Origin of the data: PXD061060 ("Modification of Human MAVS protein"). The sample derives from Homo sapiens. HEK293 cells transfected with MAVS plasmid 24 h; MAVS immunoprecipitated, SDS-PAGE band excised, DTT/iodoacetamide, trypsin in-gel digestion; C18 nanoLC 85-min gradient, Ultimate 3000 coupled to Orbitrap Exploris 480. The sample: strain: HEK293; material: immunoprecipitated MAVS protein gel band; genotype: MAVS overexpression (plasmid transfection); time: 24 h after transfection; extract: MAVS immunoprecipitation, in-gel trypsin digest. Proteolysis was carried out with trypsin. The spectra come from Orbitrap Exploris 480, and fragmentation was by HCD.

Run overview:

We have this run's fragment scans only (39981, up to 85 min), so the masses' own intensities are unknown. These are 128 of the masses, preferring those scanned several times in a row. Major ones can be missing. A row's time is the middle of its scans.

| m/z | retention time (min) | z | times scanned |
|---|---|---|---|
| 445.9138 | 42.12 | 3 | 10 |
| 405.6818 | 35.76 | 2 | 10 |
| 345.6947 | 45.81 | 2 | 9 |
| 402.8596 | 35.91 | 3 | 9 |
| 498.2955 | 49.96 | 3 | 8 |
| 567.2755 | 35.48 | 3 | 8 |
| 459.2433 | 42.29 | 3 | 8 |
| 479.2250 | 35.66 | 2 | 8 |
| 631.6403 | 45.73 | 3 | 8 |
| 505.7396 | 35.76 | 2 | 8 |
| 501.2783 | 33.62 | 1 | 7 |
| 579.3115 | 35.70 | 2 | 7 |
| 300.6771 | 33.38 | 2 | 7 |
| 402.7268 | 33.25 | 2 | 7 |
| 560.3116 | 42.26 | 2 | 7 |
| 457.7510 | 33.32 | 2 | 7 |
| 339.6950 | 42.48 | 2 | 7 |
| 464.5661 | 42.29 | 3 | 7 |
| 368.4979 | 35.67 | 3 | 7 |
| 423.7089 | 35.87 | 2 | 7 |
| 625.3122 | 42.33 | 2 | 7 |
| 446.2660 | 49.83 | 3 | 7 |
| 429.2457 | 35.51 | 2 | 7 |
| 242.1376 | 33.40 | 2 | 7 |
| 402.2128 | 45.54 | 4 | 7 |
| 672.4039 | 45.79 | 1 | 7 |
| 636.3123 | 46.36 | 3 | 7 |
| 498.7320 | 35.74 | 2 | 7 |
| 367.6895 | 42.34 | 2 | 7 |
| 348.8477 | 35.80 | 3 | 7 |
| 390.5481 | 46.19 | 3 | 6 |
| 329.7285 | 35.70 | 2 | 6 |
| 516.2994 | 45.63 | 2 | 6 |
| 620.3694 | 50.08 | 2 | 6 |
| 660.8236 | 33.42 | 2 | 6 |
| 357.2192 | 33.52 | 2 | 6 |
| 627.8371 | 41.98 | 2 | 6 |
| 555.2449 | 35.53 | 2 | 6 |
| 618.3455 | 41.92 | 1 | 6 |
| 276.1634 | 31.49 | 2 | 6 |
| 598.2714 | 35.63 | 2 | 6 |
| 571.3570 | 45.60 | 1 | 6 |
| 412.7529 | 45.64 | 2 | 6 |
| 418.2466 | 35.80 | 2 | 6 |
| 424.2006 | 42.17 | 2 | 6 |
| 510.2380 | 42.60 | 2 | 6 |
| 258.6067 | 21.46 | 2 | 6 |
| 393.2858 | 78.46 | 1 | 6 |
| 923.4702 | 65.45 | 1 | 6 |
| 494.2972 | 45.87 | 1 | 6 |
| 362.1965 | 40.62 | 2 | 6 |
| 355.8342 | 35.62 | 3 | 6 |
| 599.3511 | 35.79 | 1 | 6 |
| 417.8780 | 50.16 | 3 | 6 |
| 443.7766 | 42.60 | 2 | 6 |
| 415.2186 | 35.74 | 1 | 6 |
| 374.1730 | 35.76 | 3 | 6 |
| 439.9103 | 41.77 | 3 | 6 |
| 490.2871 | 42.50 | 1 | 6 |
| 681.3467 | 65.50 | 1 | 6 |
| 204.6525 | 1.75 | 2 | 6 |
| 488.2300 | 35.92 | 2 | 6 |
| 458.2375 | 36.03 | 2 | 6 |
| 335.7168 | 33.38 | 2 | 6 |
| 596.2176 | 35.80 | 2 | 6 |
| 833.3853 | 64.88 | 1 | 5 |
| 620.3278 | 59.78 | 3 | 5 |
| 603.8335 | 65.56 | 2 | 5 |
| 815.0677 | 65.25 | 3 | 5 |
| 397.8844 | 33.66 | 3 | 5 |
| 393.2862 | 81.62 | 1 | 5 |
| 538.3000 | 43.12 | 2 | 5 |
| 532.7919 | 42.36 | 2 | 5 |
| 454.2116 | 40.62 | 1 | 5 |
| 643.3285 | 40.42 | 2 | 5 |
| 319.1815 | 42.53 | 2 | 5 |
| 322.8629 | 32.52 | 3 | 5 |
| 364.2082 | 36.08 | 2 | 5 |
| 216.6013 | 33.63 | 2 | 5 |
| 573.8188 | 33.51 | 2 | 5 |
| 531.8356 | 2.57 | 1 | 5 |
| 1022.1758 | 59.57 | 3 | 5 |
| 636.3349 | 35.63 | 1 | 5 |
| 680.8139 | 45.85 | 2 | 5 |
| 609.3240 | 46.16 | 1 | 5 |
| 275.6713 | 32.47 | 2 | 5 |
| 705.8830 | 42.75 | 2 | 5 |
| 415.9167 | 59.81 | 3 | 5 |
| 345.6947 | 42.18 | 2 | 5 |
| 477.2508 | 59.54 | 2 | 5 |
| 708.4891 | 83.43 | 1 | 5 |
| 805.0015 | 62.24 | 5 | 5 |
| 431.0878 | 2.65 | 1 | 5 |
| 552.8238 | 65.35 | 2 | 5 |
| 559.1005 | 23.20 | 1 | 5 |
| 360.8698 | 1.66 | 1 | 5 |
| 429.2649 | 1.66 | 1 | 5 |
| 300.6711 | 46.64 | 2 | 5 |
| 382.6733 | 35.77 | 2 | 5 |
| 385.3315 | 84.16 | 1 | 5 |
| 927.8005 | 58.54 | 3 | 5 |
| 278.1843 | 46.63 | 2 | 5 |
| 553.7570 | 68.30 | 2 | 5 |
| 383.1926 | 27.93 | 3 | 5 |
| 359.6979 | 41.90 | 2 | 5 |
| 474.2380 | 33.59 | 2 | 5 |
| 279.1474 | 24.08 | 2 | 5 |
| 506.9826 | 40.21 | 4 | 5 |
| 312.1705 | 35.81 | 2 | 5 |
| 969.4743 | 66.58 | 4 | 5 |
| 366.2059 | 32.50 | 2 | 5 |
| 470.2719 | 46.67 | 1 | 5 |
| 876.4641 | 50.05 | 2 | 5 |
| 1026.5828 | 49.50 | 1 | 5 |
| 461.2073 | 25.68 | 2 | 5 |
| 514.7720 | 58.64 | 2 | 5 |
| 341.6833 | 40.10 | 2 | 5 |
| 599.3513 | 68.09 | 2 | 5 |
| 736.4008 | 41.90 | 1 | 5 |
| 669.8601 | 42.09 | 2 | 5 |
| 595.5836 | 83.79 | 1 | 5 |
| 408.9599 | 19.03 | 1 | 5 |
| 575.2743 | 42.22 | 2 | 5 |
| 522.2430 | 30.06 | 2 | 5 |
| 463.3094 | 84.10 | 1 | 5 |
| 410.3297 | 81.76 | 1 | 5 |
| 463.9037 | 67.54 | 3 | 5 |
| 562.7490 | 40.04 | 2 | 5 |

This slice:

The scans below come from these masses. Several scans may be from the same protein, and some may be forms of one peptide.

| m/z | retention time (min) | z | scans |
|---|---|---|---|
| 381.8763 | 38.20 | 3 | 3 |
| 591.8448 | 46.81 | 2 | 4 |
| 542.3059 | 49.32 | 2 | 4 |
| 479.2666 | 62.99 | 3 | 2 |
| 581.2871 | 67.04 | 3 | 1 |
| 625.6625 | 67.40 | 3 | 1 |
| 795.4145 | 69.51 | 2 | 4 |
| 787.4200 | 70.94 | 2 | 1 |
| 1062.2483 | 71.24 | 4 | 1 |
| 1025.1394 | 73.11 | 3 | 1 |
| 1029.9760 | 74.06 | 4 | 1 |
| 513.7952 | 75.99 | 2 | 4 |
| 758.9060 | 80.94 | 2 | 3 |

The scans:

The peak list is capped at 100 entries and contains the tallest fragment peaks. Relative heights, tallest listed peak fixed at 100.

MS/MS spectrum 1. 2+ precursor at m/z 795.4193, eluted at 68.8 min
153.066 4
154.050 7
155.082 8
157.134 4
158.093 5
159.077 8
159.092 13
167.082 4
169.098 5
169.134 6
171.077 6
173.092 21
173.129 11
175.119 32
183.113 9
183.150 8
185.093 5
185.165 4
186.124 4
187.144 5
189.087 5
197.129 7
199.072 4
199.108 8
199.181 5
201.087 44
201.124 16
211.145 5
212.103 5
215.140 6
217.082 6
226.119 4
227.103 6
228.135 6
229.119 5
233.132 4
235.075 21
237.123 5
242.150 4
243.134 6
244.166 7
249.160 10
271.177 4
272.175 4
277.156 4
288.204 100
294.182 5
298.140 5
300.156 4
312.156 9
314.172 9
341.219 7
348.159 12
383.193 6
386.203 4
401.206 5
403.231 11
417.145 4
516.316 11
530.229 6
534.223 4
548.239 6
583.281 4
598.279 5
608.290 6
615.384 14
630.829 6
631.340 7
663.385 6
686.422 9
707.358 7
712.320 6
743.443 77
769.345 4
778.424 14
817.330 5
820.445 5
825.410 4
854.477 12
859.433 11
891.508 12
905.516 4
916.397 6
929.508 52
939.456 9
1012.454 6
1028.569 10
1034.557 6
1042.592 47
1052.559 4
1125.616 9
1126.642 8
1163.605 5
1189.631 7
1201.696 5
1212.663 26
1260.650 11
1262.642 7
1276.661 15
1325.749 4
Potential peptides: {"AEISM[+15.9949]LE[+57.0215]GAVLDIR": "probable, 90%"}
Source protein: Glutathione S-transferase class-mu 26 kDa isozyme (P08515, Schistosoma japonicum)
Fragment assignments: 175.119 (y_1), 288.204 (y_2), 403.231 (y_3), 516.316 (y_4), 615.384 (y_5), 686.422 (y_6), 743.443 (y_7), 929.508 (y_8), 1042.592 (y_9), 1189.631 (y_10), 1276.661 (y_11), 201.087 (b_2), 314.172 (b_3), 401.206 (b_4), 548.239 (b_5), 158.093 (y_1-NH3), 271.177 (y_2-NH3), 386.203 (y_3-NH3), 1212.663 (y_11-CH4SO), 1325.749 (y_12-CH4SO), 383.193 (b_4-H2O), 530.229 (b_5-H2O), 173.092 (a_2), 173.129 (int. IS-CO), 183.113 (int. IS-H2O), 201.124 (int. IS), 215.140 (int. EI-CO), 228.135 (int. GAV), 229.119 (int. LD), 235.075 (int. SM[+15.9949]), 243.134 (int. EI), 300.156 (int. LE[+57.0215]), 341.219 (int. GAVL), 348.159 (int. ISM[+15.9949]), 534.223 (int. SM[+15.9949]LE[+57.0215])

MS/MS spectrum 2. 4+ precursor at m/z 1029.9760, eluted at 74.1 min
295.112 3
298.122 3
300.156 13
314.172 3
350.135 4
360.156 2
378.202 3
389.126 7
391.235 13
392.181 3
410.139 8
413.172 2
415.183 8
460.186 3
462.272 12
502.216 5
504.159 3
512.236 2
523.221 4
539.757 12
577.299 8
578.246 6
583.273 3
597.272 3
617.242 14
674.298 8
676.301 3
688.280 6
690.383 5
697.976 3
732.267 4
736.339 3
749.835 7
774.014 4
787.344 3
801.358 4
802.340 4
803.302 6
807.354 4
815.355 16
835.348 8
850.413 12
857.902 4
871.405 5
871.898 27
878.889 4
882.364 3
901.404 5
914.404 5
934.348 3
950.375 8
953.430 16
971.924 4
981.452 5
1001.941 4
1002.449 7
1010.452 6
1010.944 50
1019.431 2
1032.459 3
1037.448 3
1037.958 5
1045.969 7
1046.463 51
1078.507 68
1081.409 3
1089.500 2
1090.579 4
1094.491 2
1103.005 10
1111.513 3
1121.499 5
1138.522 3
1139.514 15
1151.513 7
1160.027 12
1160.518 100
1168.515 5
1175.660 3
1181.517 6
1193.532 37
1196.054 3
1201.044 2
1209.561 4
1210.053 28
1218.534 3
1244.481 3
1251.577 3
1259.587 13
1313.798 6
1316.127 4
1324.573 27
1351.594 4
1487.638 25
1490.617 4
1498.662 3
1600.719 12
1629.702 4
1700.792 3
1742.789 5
Potential peptides: {"TYLNGDHVTHPDFMLYDALDVVLYMDPMC[+57.0215]LDAFPK": "secure, 99%"}
Source protein: Glutathione S-transferase class-mu 26 kDa isozyme (P08515, Schistosoma japonicum)
Fragment assignments: 391.235 (y_3), 462.272 (y_4), 577.299 (y_5), 690.383 (y_6), 850.413 (y_7), 981.452 (y_8), 1078.507 (y_9), 539.757 (y_9²⁺), 1193.532 (y_10), 597.272 (y_10²⁺), 1324.573 (y_11), 1487.638 (y_12), 1600.719 (y_13), 378.202 (b_3), 801.358 (b_7), 1138.522 (b_10), 871.405 (b_15²⁺), 1010.452 (b_17²⁺), 1045.969 (b_18²⁺), 1160.027 (b_20²⁺), 1209.561 (b_21²⁺), 1121.499 (b_10-NH3), 1001.941 (b_17-NH3²⁺), 1037.448 (b_18-NH3²⁺), 1151.513 (b_20-NH3²⁺), 1201.044 (b_21-NH3²⁺), 300.156 (int. DAL), 314.172 (int. DVV), 350.135 (int. YDA), 360.156 (int. PDF), 392.181 (int. LYD), 410.139 (int. YMD), 415.183 (int. DALD), 460.186 (int. C[+57.0215]LDA), 502.216 (int. PMC[+57.0215]L), 504.159 (int. DPMC[+57.0215]), 523.221 (int. MLYD), 617.242 (int. PMC[+57.0215]LD), 688.280 (int. PMC[+57.0215]LDA), 1002.449 (b_17-NH3²⁺ 13C), 1037.958 (b_18-NH3²⁺ 13C)

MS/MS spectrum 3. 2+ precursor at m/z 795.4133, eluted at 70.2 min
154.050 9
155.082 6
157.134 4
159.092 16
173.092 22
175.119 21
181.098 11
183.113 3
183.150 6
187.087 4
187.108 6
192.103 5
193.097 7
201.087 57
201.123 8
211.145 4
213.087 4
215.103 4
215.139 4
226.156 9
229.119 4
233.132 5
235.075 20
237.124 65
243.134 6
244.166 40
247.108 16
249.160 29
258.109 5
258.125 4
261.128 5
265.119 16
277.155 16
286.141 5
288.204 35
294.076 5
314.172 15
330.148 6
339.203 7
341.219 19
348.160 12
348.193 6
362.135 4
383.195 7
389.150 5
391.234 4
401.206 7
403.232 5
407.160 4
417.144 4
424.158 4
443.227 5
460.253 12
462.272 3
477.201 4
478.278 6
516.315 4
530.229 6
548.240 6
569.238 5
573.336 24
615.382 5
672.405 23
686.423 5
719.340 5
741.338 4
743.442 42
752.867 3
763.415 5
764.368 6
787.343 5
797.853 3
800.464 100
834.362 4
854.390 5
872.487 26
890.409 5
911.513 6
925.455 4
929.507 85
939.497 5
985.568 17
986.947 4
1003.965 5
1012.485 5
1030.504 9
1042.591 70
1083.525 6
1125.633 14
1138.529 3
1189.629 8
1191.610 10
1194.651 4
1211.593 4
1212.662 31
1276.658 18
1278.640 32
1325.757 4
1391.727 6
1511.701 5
Same precursor as scan 1. A modification may sit on another residue here, which would move the fragments between the two sites. Shared peaks include scan 1's b_4, b_5, y_1, y_2, y_8, y_9, y_10 and y_11.
Potential peptides: {"AEISM[+15.9949]LEGAVLD[+57.0215]IR": "favoured, 70%", "another sequence or form": "outside chance, 30%"}
Source protein: Glutathione S-transferase class-mu 26 kDa isozyme (P08515, Schistosoma japonicum), if the peptide is right
Fragment assignments: 175.119 (y_1), 288.204 (y_2), 460.253 (y_3), 573.336 (y_4), 672.405 (y_5), 743.442 (y_6), 800.464 (y_7), 929.507 (y_8), 1042.591 (y_9), 1189.629 (y_10), 1276.658 (y_11), 201.087 (b_2), 314.172 (b_3), 401.206 (b_4), 548.240 (b_5), 443.227 (y_3-NH3), 1125.633 (y_10-CH4SO), 1212.662 (y_11-CH4SO), 383.195 (b_4-H2O), 530.229 (b_5-H2O), 173.092 (a_2), 763.415 (precursor-CH4SO²⁺), 183.113 (int. IS-H2O), 201.123 (int. IS), 215.139 (int. EI-CO), 233.132 (int. M[+15.9949]L-CO), 235.075 (int. SM[+15.9949]), 243.134 (int. EI), 258.109 (int. EGA), 261.128 (int. M[+15.9949]L), 286.141 (int. LD[+57.0215]), 330.148 (int. ISM[+15.9949]-H2O), 341.219 (int. GAVL), 348.160 (int. ISM[+15.9949]), 477.201 (int. EISM[+15.9949])

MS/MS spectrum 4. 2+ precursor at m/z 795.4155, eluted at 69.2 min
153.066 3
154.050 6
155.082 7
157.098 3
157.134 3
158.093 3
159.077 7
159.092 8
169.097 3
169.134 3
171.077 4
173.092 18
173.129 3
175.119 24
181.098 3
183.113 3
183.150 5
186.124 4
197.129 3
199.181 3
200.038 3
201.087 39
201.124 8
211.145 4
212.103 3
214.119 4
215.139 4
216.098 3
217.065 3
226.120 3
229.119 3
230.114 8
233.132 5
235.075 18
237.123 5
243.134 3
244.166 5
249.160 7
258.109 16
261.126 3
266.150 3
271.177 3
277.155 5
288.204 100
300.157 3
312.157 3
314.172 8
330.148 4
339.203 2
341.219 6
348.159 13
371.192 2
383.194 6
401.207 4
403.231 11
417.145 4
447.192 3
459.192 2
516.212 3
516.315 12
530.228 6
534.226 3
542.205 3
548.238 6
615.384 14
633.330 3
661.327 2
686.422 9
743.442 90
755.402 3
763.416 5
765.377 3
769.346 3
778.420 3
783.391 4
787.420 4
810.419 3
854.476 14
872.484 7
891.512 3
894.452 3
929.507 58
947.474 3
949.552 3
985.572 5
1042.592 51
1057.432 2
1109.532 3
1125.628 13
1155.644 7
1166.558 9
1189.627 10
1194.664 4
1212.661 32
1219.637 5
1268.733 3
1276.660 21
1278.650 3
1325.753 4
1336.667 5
The same precursor as scan 1 and at about the same time. Recurring here: scan 1's y_4, y_5, y_6, y_7, y_8, y_9, y_10 and y_11.
Potential peptides: {"AEISM[+15.9949]LE[+57.0215]GAVLDIR": "probable, 90%"}
Source protein: Glutathione S-transferase class-mu 26 kDa isozyme (P08515, Schistosoma japonicum)
Fragment assignments: 175.119 (y_1), 288.204 (y_2), 403.231 (y_3), 516.315 (y_4), 615.384 (y_5), 686.422 (y_6), 743.442 (y_7), 929.507 (y_8), 1042.592 (y_9), 1189.627 (y_10), 1276.660 (y_11), 201.087 (b_2), 314.172 (b_3), 401.207 (b_4), 548.238 (b_5), 661.327 (b_6), 158.093 (y_1-NH3), 271.177 (y_2-NH3), 1125.628 (y_10-CH4SO), 1212.661 (y_11-CH4SO), 1325.753 (y_12-CH4SO), 383.194 (b_4-H2O), 530.228 (b_5-H2O), 783.391 (b_7-CH4SO), 173.092 (a_2), 633.330 (a_6), 763.416 (precursor-CH4SO²⁺), 173.129 (int. IS-CO), 183.113 (int. IS-H2O), 201.124 (int. IS), 215.139 (int. EI-CO), 217.065 (int. SM[+15.9949]-H2O), 229.119 (int. LD), 233.132 (int. M[+15.9949]L-CO), 235.075 (int. SM[+15.9949]), 243.134 (int. EI), 261.126 (int. M[+15.9949]L), 300.157 (int. LE[+57.0215]), 330.148 (int. ISM[+15.9949]-H2O), 341.219 (int. GAVL), 348.159 (int. ISM[+15.9949]), 447.192 (int. M[+15.9949]LE[+57.0215]), 534.226 (int. SM[+15.9949]LE[+57.0215])

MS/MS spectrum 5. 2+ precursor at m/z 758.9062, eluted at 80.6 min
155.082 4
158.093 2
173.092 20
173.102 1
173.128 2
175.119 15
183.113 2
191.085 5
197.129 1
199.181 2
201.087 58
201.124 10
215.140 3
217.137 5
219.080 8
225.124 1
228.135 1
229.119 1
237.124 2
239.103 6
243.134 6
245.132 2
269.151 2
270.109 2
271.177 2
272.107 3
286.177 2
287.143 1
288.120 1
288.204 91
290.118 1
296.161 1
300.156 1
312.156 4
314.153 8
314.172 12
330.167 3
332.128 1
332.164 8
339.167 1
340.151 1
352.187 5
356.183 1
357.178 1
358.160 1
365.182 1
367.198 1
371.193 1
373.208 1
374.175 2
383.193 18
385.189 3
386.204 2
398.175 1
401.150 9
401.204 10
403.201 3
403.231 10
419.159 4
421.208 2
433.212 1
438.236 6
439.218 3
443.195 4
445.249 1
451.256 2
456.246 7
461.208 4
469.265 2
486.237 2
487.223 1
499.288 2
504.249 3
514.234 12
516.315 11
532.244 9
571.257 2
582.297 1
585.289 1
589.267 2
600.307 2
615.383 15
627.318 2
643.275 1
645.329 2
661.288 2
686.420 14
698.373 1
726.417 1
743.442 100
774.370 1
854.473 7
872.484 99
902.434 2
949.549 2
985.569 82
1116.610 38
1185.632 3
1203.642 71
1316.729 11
Compared with scan 4, this peptide measures about 73.02 Da lighter. Recurring here: that scan's b_4, y_1, y_2, y_3, y_4, y_5, y_6 and y_7. Shifted by that mass: scan 4's y_10 to 1116.610, y_11 to 1203.642.
Potential peptides: {"AEISMLEGAVLDIR": "secure, 99%"}
Source protein: Glutathione S-transferase class-mu 26 kDa isozyme (P08515, Schistosoma japonicum)
Fragment assignments: 175.119 (y_1), 288.204 (y_2), 403.231 (y_3), 516.315 (y_4), 615.383 (y_5), 686.420 (y_6), 743.442 (y_7), 872.484 (y_8), 985.569 (y_9), 1116.610 (y_10), 1203.642 (y_11), 1316.729 (y_12), 201.087 (b_2), 314.172 (b_3), 401.204 (b_4), 532.244 (b_5), 645.329 (b_6), 774.370 (b_7), 902.434 (b_9), 158.093 (y_1-NH3), 271.177 (y_2-NH3), 386.204 (y_3-NH3), 499.288 (y_4-NH3), 726.417 (y_7-NH3), 854.473 (y_8-H2O), 1185.632 (y_11-H2O), 296.161 (b_3-H2O), 383.193 (b_4-H2O), 514.234 (b_5-H2O), 627.318 (b_6-H2O), 173.092 (a_2), 286.177 (a_3), 373.208 (a_4), 504.249 (a_5), 173.128 (int. IS-CO), 183.113 (int. IS-H2O), 191.085 (int. SM-CO), 201.124 (int. IS), 215.140 (int. EI-CO), 217.137 (int. ML-CO), 219.080 (int. SM), 225.124 (int. EI-H2O), 228.135 (int. GAV), 229.119 (int. LD), 243.134 (int. EI), 245.132 (int. ML), 300.156 (int. LEG), 312.156 (int. EIS-H2O), 314.153 (int. ISM-H2O), 330.167 (int. EIS), 332.164 (int. ISM), 357.178 (int. EGAV), 371.193 (int. LEGA), 374.175 (int. MLE), 445.249 (int. ISML), 461.208 (int. EISM)

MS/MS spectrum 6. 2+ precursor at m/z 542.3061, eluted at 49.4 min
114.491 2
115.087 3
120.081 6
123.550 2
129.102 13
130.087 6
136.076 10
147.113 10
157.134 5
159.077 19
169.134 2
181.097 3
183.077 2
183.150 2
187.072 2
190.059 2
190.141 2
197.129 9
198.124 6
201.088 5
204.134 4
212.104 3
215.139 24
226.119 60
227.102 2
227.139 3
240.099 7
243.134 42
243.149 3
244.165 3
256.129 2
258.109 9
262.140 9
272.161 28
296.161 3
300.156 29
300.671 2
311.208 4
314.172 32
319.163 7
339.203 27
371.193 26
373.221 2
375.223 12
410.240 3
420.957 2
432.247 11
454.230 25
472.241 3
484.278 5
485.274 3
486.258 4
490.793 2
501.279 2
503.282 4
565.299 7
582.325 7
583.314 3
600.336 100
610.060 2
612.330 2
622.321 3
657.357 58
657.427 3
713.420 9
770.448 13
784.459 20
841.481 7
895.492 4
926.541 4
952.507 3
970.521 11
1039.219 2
Potential peptides: {"IE[+57.0215]AIPQIDK": "favoured, 70%", "another sequence or form": "outside chance, 30%"}
Source protein: Glutathione S-transferase class-mu 26 kDa isozyme (P08515, Schistosoma japonicum), if the peptide is right
Fragment assignments: 147.113 (y_1), 262.140 (y_2), 375.223 (y_3), 503.282 (y_4), 600.336 (y_5), 300.671 (y_5²⁺), 713.420 (y_6), 784.459 (y_7), 970.521 (y_8), 300.156 (b_2), 371.193 (b_3), 484.278 (b_4), 129.102 (y_1-H2O), 130.087 (y_1-NH3), 485.274 (y_4-H2O), 486.258 (y_4-NH3), 582.325 (y_5-H2O), 583.314 (y_5-NH3), 952.507 (y_8-H2O), 272.161 (a_2), 339.203 (int. IPQ), 410.240 (int. AIPQ), 454.230 (int. PQID)

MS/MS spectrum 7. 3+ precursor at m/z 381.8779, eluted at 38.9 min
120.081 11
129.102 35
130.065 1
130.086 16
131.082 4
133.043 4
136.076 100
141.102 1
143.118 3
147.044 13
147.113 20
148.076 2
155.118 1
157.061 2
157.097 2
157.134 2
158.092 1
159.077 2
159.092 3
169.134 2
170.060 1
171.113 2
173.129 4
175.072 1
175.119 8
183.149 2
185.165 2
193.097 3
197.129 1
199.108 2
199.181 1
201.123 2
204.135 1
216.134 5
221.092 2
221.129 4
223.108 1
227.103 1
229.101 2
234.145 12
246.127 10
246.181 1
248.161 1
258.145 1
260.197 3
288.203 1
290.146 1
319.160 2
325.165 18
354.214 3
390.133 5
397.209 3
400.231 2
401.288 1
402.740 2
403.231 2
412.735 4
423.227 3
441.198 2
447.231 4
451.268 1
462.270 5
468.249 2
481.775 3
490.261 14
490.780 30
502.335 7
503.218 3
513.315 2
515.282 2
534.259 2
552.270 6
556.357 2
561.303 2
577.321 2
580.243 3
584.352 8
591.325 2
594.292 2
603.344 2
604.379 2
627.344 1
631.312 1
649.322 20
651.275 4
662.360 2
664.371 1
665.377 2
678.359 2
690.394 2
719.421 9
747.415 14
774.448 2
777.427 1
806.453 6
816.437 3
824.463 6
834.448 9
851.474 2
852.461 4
Potential peptides: {"YGVSRIAYSK": "secure, 99%"}
Source protein: Glutathione S-transferase class-mu 26 kDa isozyme (P08515, Schistosoma japonicum)
Fragment assignments: 147.113 (y_1), 234.145 (y_2), 397.209 (y_3), 199.108 (y_3²⁺), 468.249 (y_4), 824.463 (y_7), 412.735 (y_7²⁺), 462.270 (y_8²⁺), 490.780 (y_9²⁺), 221.092 (b_2), 747.415 (b_7), 129.102 (y_1-H2O), 130.086 (y_1-NH3), 216.134 (y_2-H2O), 719.421 (y_6-H2O), 806.453 (y_7-H2O), 481.775 (y_9-H2O²⁺), 447.231 (b_8-NH3²⁺), 193.097 (a_2), 157.097 (int. GV), 400.231 (int. GVSR), 136.076 (imm(Y))

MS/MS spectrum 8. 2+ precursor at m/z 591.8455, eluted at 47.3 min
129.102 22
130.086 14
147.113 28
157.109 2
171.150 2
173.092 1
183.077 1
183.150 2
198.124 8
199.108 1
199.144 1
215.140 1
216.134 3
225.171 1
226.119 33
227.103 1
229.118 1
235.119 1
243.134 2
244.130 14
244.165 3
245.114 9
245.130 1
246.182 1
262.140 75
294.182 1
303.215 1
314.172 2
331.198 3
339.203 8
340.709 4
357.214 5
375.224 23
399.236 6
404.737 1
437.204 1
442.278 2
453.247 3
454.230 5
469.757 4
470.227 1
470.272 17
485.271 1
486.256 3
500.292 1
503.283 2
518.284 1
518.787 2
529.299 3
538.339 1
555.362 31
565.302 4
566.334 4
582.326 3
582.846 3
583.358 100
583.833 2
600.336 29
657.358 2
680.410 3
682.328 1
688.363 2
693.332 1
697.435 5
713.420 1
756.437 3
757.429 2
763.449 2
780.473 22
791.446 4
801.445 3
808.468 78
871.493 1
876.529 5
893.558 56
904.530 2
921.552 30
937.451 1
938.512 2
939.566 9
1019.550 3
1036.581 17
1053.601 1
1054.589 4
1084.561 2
Potential peptides: {"RIEAIPQIDK": "secure, 99%"}
Source protein: Glutathione S-transferase class-mu 26 kDa isozyme (P08515, Schistosoma japonicum)
Fragment assignments: 147.113 (y_1), 262.140 (y_2), 375.224 (y_3), 503.283 (y_4), 600.336 (y_5), 713.420 (y_6), 357.214 (y_6²⁺), 399.236 (b_3), 470.272 (b_4), 583.358 (b_5), 680.410 (b_6), 340.709 (b_6²⁺), 808.468 (b_7), 404.737 (b_7²⁺), 921.552 (b_8), 1036.581 (b_9), 129.102 (y_1-H2O), 130.086 (y_1-NH3), 244.130 (y_2-H2O), 245.114 (y_2-NH3), 485.271 (y_4-H2O), 486.256 (y_4-NH3), 582.326 (y_5-H2O), 453.247 (b_4-NH3), 566.334 (b_5-NH3), 791.446 (b_7-NH3), 904.530 (b_8-NH3), 1019.550 (b_9-NH3), 442.278 (a_4), 555.362 (a_5), 780.473 (a_7), 893.558 (a_8), 582.846 (precursor-H2O²⁺), 198.124 (int. PQ-CO), 215.140 (int. IE-CO), 226.119 (int. PQ), 229.118 (int. ID), 243.134 (int. IE), 314.172 (int. IEA), 339.203 (int. IPQ), 454.230 (int. PQID)

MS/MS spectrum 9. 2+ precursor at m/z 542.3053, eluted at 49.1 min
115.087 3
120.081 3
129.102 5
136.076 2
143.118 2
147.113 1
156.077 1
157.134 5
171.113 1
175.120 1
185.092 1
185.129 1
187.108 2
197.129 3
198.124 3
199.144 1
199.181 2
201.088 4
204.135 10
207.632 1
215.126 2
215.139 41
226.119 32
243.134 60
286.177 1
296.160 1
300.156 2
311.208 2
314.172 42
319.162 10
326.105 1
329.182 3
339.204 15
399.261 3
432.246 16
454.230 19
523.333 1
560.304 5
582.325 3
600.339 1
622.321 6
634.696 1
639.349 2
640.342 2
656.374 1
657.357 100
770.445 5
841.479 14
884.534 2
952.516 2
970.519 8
Potential peptides: {"IEAIPQID[+57.0215]K": "uncertain, 55%", "IEAIPQIDK[+57.0215]": "outside chance, 20%", "another sequence or form": "outside chance, 25%"}
The fragments leave the site open.
Source protein: Glutathione S-transferase class-mu 26 kDa isozyme (P08515, Schistosoma japonicum), if the peptide is right
Fragment assignments, assuming the first: 147.113 (y_1), 319.162 (y_2), 432.246 (y_3), 560.304 (y_4), 657.357 (y_5), 329.182 (y_5²⁺), 770.445 (y_6), 841.479 (y_7), 970.519 (y_8), 243.134 (b_2), 314.172 (b_3), 129.102 (y_1-H2O), 639.349 (y_5-H2O), 952.516 (y_8-H2O), 296.160 (b_3-H2O), 215.139 (a_2), 286.177 (a_3), 157.134 (int. AI-CO), 185.129 (int. AI), 198.124 (int. PQ-CO), 201.088 (int. EA), 226.119 (int. PQ), 339.204 (int. IPQ)

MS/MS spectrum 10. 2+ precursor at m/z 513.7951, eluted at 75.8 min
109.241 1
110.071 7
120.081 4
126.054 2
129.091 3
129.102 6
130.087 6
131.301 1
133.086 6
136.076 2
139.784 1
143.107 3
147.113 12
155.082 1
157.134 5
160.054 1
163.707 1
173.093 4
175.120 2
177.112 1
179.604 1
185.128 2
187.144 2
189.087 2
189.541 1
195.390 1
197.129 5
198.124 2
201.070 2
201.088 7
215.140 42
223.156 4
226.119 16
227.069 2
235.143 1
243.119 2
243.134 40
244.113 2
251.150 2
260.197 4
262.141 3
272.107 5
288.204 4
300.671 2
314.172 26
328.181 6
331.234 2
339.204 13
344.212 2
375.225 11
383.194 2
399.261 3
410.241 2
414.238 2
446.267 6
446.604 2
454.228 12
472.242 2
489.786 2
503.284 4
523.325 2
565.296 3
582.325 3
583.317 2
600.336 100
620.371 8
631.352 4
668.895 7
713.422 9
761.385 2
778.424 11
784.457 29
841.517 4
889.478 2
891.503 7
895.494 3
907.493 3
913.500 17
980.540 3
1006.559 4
Compared with scan 8, this peptide measures about 156.10 Da lighter. Recurring here: scan 8's y_1, y_2, y_3, y_4, y_5 and y_6. Shifted by that mass: scan 8's b_3 to 243.134 (b_2 here), b_4 to 314.172 (b_3 here).
Potential peptides: {"IEAIPQIDK": "secure, 99%"}
Source protein: Glutathione S-transferase class-mu 26 kDa isozyme (P08515, Schistosoma japonicum)
Fragment assignments: 147.113 (y_1), 262.141 (y_2), 375.225 (y_3), 503.284 (y_4), 600.336 (y_5), 300.671 (y_5²⁺), 713.422 (y_6), 784.457 (y_7), 913.500 (y_8), 243.134 (b_2), 314.172 (b_3), 129.102 (y_1-H2O), 130.087 (y_1-NH3), 582.325 (y_5-H2O), 895.494 (y_8-H2O), 215.140 (a_2), 157.134 (int. AI-CO), 173.093 (int. EA-CO), 185.128 (int. AI), 198.124 (int. PQ-CO), 201.088 (int. EA), 226.119 (int. PQ), 339.204 (int. IPQ), 410.241 (int. AIPQ), 454.228 (int. PQID)

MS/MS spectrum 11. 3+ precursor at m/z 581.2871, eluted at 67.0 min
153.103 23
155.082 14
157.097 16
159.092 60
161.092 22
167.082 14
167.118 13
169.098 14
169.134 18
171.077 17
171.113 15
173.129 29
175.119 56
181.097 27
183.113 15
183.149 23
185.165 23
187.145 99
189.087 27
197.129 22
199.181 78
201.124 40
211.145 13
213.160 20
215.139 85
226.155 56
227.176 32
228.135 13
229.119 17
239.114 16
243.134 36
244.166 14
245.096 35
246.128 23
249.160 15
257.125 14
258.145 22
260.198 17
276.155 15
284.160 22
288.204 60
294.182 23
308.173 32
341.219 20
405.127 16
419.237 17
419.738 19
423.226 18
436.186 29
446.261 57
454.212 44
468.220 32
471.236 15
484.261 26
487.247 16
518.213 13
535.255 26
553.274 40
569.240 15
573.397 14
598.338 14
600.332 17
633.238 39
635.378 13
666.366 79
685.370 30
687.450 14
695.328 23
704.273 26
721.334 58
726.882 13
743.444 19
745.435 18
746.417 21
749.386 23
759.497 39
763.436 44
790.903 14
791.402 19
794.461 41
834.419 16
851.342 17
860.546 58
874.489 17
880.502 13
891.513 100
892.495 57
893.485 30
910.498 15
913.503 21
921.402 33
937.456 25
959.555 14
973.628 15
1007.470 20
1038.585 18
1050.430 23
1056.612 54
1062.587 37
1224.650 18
Potential peptides: {"PM[+15.9949]C[+57.0215]LDAFPKLVC[+57.0215]FK": "probable, 95%"}
Source protein: Glutathione S-transferase class-mu 26 kDa isozyme (P08515, Schistosoma japonicum)
Fragment assignments: 294.182 (y_2), 454.212 (y_3), 666.366 (y_5), 794.461 (y_6), 891.513 (y_7), 446.261 (y_7²⁺), 1038.585 (y_8), 1224.650 (y_10), 749.386 (y_12²⁺), 245.096 (b_2), 405.127 (b_3), 518.213 (b_4), 633.238 (b_5), 704.273 (b_6), 851.342 (b_7), 874.489 (y_7-NH3), 181.097 (b_2-CH4SO), 569.240 (b_5-CH4SO), 598.338 (int. PKLVC[+57.0215])

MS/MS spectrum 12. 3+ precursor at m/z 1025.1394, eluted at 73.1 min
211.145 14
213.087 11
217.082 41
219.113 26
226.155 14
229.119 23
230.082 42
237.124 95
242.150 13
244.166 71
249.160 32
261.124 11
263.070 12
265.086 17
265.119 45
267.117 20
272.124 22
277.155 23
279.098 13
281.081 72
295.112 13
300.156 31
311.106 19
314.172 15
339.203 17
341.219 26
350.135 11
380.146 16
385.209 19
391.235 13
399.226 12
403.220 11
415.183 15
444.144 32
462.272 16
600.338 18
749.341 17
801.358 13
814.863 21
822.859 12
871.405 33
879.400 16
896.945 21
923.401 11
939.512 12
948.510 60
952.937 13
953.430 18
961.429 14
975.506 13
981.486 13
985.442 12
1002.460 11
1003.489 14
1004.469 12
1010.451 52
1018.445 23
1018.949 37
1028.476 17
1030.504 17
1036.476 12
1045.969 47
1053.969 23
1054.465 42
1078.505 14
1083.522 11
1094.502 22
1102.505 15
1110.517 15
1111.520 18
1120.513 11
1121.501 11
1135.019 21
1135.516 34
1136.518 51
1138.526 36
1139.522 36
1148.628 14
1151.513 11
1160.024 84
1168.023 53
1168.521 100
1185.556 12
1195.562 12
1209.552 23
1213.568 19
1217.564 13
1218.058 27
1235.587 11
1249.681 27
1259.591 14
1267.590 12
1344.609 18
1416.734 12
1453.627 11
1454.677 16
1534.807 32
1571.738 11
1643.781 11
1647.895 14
Compared with scan 2, the neutral mass is about 1043.48 Da lighter. Recurring here: that scan's b_7, b_10, b_15²⁺, b_17²⁺, b_18²⁺, b_20²⁺ and b_21²⁺.
Potential peptides: {"TYLNGDHVTHPDFMLYDALDVVLYM[+15.9949]D": "secure, 99%"}
Source protein: Glutathione S-transferase class-mu 26 kDa isozyme (P08515, Schistosoma japonicum)
Fragment assignments: 281.081 (y_2), 444.144 (y_3), 265.119 (b_2), 801.358 (b_7), 1138.526 (b_10), 1235.587 (b_11), 749.341 (b_13²⁺), 814.863 (b_14²⁺), 871.405 (b_15²⁺), 952.937 (b_16²⁺), 1010.451 (b_17²⁺), 1045.969 (b_18²⁺), 1102.505 (b_19²⁺), 1160.024 (b_20²⁺), 1209.552 (b_21²⁺), 217.082 (y_2-CH4SO), 263.070 (y_2-H2O), 380.146 (y_3-CH4SO), 1120.513 (b_10-H2O), 1121.501 (b_10-NH3), 1217.564 (b_11-H2O), 237.124 (a_2), 300.156 (int. DAL), 314.172 (int. DVV), 350.135 (int. YDA), 399.226 (int. ALDV), 415.183 (int. DALD), 953.430 (b_16²⁺ 13C), 1139.522 (b_10 13C)

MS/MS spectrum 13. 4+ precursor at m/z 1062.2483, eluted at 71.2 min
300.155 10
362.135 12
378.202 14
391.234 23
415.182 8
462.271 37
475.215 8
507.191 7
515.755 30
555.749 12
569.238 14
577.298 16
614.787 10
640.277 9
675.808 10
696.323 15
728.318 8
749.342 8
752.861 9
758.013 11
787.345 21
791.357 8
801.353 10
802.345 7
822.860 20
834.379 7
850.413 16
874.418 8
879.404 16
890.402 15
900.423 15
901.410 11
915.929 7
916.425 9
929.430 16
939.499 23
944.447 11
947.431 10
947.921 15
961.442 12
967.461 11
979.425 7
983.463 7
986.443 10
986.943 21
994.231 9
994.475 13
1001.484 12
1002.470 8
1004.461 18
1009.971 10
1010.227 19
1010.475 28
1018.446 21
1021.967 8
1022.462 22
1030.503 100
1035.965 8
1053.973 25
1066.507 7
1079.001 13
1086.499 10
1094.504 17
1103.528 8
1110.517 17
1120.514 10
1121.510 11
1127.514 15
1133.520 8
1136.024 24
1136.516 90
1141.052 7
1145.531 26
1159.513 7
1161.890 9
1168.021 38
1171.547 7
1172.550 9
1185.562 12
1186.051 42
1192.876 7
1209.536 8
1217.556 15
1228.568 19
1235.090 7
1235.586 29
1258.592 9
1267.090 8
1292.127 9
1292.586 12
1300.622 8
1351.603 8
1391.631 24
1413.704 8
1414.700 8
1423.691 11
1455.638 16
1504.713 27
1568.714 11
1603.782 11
Relative to scan 12, this peptide measures about 1172.57 Da heavier. Recurring here: scan 12's b_7, b_11 and b_13²⁺.
Potential peptides: {"TYLNGDHVTHPDFM[+15.9949]LYDALDVVLYMDPMC[+57.0215]LDAFPKL": "probable, 90%"}
Source protein: Glutathione S-transferase class-mu 26 kDa isozyme (P08515, Schistosoma japonicum)
Fragment assignments: 378.202 (b_3), 801.353 (b_7), 900.423 (b_8), 1235.586 (b_11), 675.808 (b_12²⁺), 749.342 (b_13²⁺), 822.860 (b_14²⁺), 879.404 (b_15²⁺), 1018.446 (b_17²⁺), 1053.973 (b_18²⁺), 1110.517 (b_19²⁺), 1168.021 (b_20²⁺), 1217.556 (b_21²⁺), 1267.090 (b_22²⁺), 475.215 (b_4-NH3), 983.463 (b_9-H2O), 1120.514 (b_10-H2O), 1121.510 (b_10-NH3), 1159.513 (b_20-NH3²⁺), 300.155 (int. DAL), 415.182 (int. DALD), 507.191 (int. PDFM[+15.9949])

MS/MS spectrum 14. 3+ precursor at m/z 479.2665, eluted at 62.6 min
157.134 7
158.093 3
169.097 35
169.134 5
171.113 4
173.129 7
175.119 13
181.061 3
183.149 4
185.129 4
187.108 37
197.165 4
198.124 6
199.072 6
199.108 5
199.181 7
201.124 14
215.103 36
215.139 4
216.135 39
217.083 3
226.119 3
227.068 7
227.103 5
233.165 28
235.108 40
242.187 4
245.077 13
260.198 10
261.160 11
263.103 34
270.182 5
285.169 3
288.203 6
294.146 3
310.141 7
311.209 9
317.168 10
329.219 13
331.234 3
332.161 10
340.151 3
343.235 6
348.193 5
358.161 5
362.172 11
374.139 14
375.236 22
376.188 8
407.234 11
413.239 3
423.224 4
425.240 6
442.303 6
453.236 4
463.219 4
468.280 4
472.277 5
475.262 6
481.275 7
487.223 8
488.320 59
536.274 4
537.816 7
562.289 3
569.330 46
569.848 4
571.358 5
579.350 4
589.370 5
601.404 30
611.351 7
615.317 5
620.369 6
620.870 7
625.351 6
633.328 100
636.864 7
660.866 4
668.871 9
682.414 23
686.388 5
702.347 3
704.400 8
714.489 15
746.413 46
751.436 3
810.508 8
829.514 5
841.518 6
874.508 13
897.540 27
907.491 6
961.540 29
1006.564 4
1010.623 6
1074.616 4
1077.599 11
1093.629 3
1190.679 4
Potential peptides: {"VDFLSKLPEM[+15.9949]LK": "secure, 99%"}
Source protein: Glutathione S-transferase class-mu 26 kDa isozyme (P08515, Schistosoma japonicum)
Fragment assignments: 260.198 (y_2), 407.234 (y_3), 536.274 (y_4), 633.328 (y_5), 317.168 (y_5²⁺), 746.413 (y_6), 874.508 (y_7), 961.540 (y_8), 481.275 (y_8²⁺), 1074.616 (y_9), 537.816 (y_9²⁺), 611.351 (y_10²⁺), 215.103 (b_2), 362.172 (b_3), 562.289 (b_5), 242.187 (y_2-H2O), 343.235 (y_3-CH4SO), 472.277 (y_4-CH4SO), 569.330 (y_5-CH4SO), 615.317 (y_5-H2O), 285.169 (y_5-CH4SO²⁺), 682.414 (y_6-CH4SO), 810.508 (y_7-CH4SO), 897.540 (y_8-CH4SO), 1010.623 (y_9-CH4SO), 579.350 (y_10-CH4SO²⁺), 187.108 (a_2), 311.209 (int. LSK-H2O), 329.219 (int. LSK), 348.193 (int. FLS), 374.139 (int. PEM[+15.9949]), 376.188 (int. DFL), 442.303 (int. LSKL), 463.219 (int. DFLS), 468.280 (int. KLPE), 487.223 (int. LPEM[+15.9949])

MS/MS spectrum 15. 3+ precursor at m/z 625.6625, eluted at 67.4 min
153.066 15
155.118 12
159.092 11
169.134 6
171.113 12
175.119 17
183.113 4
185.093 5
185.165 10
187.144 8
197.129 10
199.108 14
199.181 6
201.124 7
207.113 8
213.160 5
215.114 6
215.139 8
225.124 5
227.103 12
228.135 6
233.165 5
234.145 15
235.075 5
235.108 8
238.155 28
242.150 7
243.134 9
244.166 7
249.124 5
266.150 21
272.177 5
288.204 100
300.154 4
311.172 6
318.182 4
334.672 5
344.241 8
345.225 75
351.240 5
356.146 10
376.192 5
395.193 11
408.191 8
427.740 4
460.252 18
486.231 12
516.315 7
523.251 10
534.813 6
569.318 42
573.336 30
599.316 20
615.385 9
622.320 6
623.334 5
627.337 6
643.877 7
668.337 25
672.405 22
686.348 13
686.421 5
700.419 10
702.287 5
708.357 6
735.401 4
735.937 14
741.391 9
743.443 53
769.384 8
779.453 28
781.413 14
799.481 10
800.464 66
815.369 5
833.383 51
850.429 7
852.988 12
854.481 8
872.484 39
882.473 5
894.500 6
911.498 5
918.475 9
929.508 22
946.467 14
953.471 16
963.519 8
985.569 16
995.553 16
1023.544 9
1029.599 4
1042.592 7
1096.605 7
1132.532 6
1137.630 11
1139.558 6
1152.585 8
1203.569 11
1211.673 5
Compared with scan 1, the neutral mass is about 285.14 Da heavier. The peaks in common include that scan's y_1, y_2, y_8 and y_9. Moved by the same mass: that scan's b_2 to 486.231 (b_4 here), b_3 to 599.316 (b_5 here), b_4 to 686.348 (b_6 here), b_5 to 833.383 (b_7 here).
Potential peptides: {"ERAEISM[+15.9949]LEGAVLD[+57.0215]IR": "favoured, 75%", "another sequence or form": "outside chance, 25%"}
Source protein: Glutathione S-transferase class-mu 26 kDa isozyme (P08515, Schistosoma japonicum), if the peptide is right
Fragment assignments: 175.119 (y_1), 288.204 (y_2), 460.252 (y_3), 573.336 (y_4), 672.405 (y_5), 743.443 (y_6), 800.464 (y_7), 929.508 (y_8), 1042.592 (y_9), 486.231 (b_4), 599.316 (b_5), 686.348 (b_6), 833.383 (b_7), 946.467 (b_8), 1132.532 (b_10), 1203.569 (b_11), 911.498 (y_8-H2O), 235.108 (b_4-NH3²⁺), 668.337 (b_6-H2O), 334.672 (b_6-H2O²⁺), 769.384 (b_7-CH4SO), 815.369 (b_7-H2O), 408.191 (b_7-H2O²⁺), 882.473 (b_8-CH4SO), 918.475 (a_8), 228.135 (int. GAV), 300.154 (int. LEG)

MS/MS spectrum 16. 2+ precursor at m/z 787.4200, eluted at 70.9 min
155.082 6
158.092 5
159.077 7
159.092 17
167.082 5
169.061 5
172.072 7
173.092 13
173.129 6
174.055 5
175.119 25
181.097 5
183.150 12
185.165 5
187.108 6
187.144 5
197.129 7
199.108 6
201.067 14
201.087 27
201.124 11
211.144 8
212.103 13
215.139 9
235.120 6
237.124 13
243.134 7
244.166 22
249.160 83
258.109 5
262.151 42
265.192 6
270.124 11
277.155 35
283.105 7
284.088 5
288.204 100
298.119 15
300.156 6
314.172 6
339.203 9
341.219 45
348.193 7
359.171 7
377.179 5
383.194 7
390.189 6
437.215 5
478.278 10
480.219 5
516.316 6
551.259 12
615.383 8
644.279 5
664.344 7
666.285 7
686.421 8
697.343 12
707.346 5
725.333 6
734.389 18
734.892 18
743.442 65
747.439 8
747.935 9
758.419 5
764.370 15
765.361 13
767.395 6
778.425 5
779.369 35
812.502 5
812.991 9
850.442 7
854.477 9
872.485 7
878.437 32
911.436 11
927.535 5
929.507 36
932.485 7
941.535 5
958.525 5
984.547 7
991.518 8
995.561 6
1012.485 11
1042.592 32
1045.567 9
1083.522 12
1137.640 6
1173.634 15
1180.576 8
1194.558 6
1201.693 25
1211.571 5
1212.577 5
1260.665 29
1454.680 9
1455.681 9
Compared with scan 5, this peptide measures about 57.03 Da heavier. Shared peaks include scan 5's b_2, b_3, y_1, y_2, y_4, y_5, y_6 and y_7. Shifted by that mass: scan 5's y_8 to 929.507, y_9 to 1042.592, y_10 to 1173.634, y_11 to 1260.665.
Potential peptides: {"AEISMLE[+57.0215]GAVLDIR": "favoured, 75%", "another sequence or form": "outside chance, 25%"}
Source protein: Glutathione S-transferase class-mu 26 kDa isozyme (P08515, Schistosoma japonicum), if the peptide is right
Fragment assignments: 175.119 (y_1), 288.204 (y_2), 516.316 (y_4), 615.383 (y_5), 686.421 (y_6), 743.442 (y_7), 929.507 (y_8), 1042.592 (y_9), 1173.634 (y_10), 1260.665 (y_11), 201.087 (b_2), 314.172 (b_3), 158.092 (y_1-NH3), 383.194 (b_4-H2O), 173.092 (a_2), 341.219 (int. GAVL)

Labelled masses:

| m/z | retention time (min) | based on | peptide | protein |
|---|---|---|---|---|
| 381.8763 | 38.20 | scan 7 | YGVSRIAYSK | Glutathione S-transferase class-mu 26 kDa isozyme (P08515) |
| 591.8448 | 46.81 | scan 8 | RIEAIPQIDK | Glutathione S-transferase class-mu 26 kDa isozyme (P08515) |
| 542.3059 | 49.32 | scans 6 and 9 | IE[+57.0215]AIPQIDK (uncertain) | Glutathione S-transferase class-mu 26 kDa isozyme (P08515), if the peptide is right |
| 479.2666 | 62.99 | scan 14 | VDFLSKLPEM[+15.9949]LK | Glutathione S-transferase class-mu 26 kDa isozyme (P08515) |
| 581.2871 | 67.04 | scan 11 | PM[+15.9949]C[+57.0215]LDAFPKLVC[+57.0215]FK | Glutathione S-transferase class-mu 26 kDa isozyme (P08515) |
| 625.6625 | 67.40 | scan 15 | ERAEISM[+15.9949]LEGAVLD[+57.0215]IR (uncertain) | Glutathione S-transferase class-mu 26 kDa isozyme (P08515), if the peptide is right |
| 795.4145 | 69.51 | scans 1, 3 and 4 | AEISM[+15.9949]LE[+57.0215]GAVLDIR | Glutathione S-transferase class-mu 26 kDa isozyme (P08515) |
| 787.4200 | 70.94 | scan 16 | AEISMLE[+57.0215]GAVLDIR (uncertain) | Glutathione S-transferase class-mu 26 kDa isozyme (P08515), if the peptide is right |
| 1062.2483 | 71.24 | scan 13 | TYLNGDHVTHPDFM[+15.9949]LYDALDVVLYMDPMC[+57.0215]LDAFPKL | Glutathione S-transferase class-mu 26 kDa isozyme (P08515) |
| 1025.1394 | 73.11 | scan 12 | TYLNGDHVTHPDFMLYDALDVVLYM[+15.9949]D | Glutathione S-transferase class-mu 26 kDa isozyme (P08515) |
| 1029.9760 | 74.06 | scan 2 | TYLNGDHVTHPDFMLYDALDVVLYMDPMC[+57.0215]LDAFPK | Glutathione S-transferase class-mu 26 kDa isozyme (P08515) |
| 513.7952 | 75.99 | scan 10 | IEAIPQIDK | Glutathione S-transferase class-mu 26 kDa isozyme (P08515) |
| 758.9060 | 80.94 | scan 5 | AEISMLEGAVLDIR | Glutathione S-transferase class-mu 26 kDa isozyme (P08515) |

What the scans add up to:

- Scans 1, 2, 4, 5, 7, 8, 10, 11, 12, 13 and 14: 9 peptides of Glutathione S-transferase class-mu 26 kDa isozyme (P08515, Schistosoma japonicum). These scans cover residues 90-113, 120-131, 141-180 and 182-191 of its 218 residues. Scans 3, 6, 9, 15 and 16 may belong here too.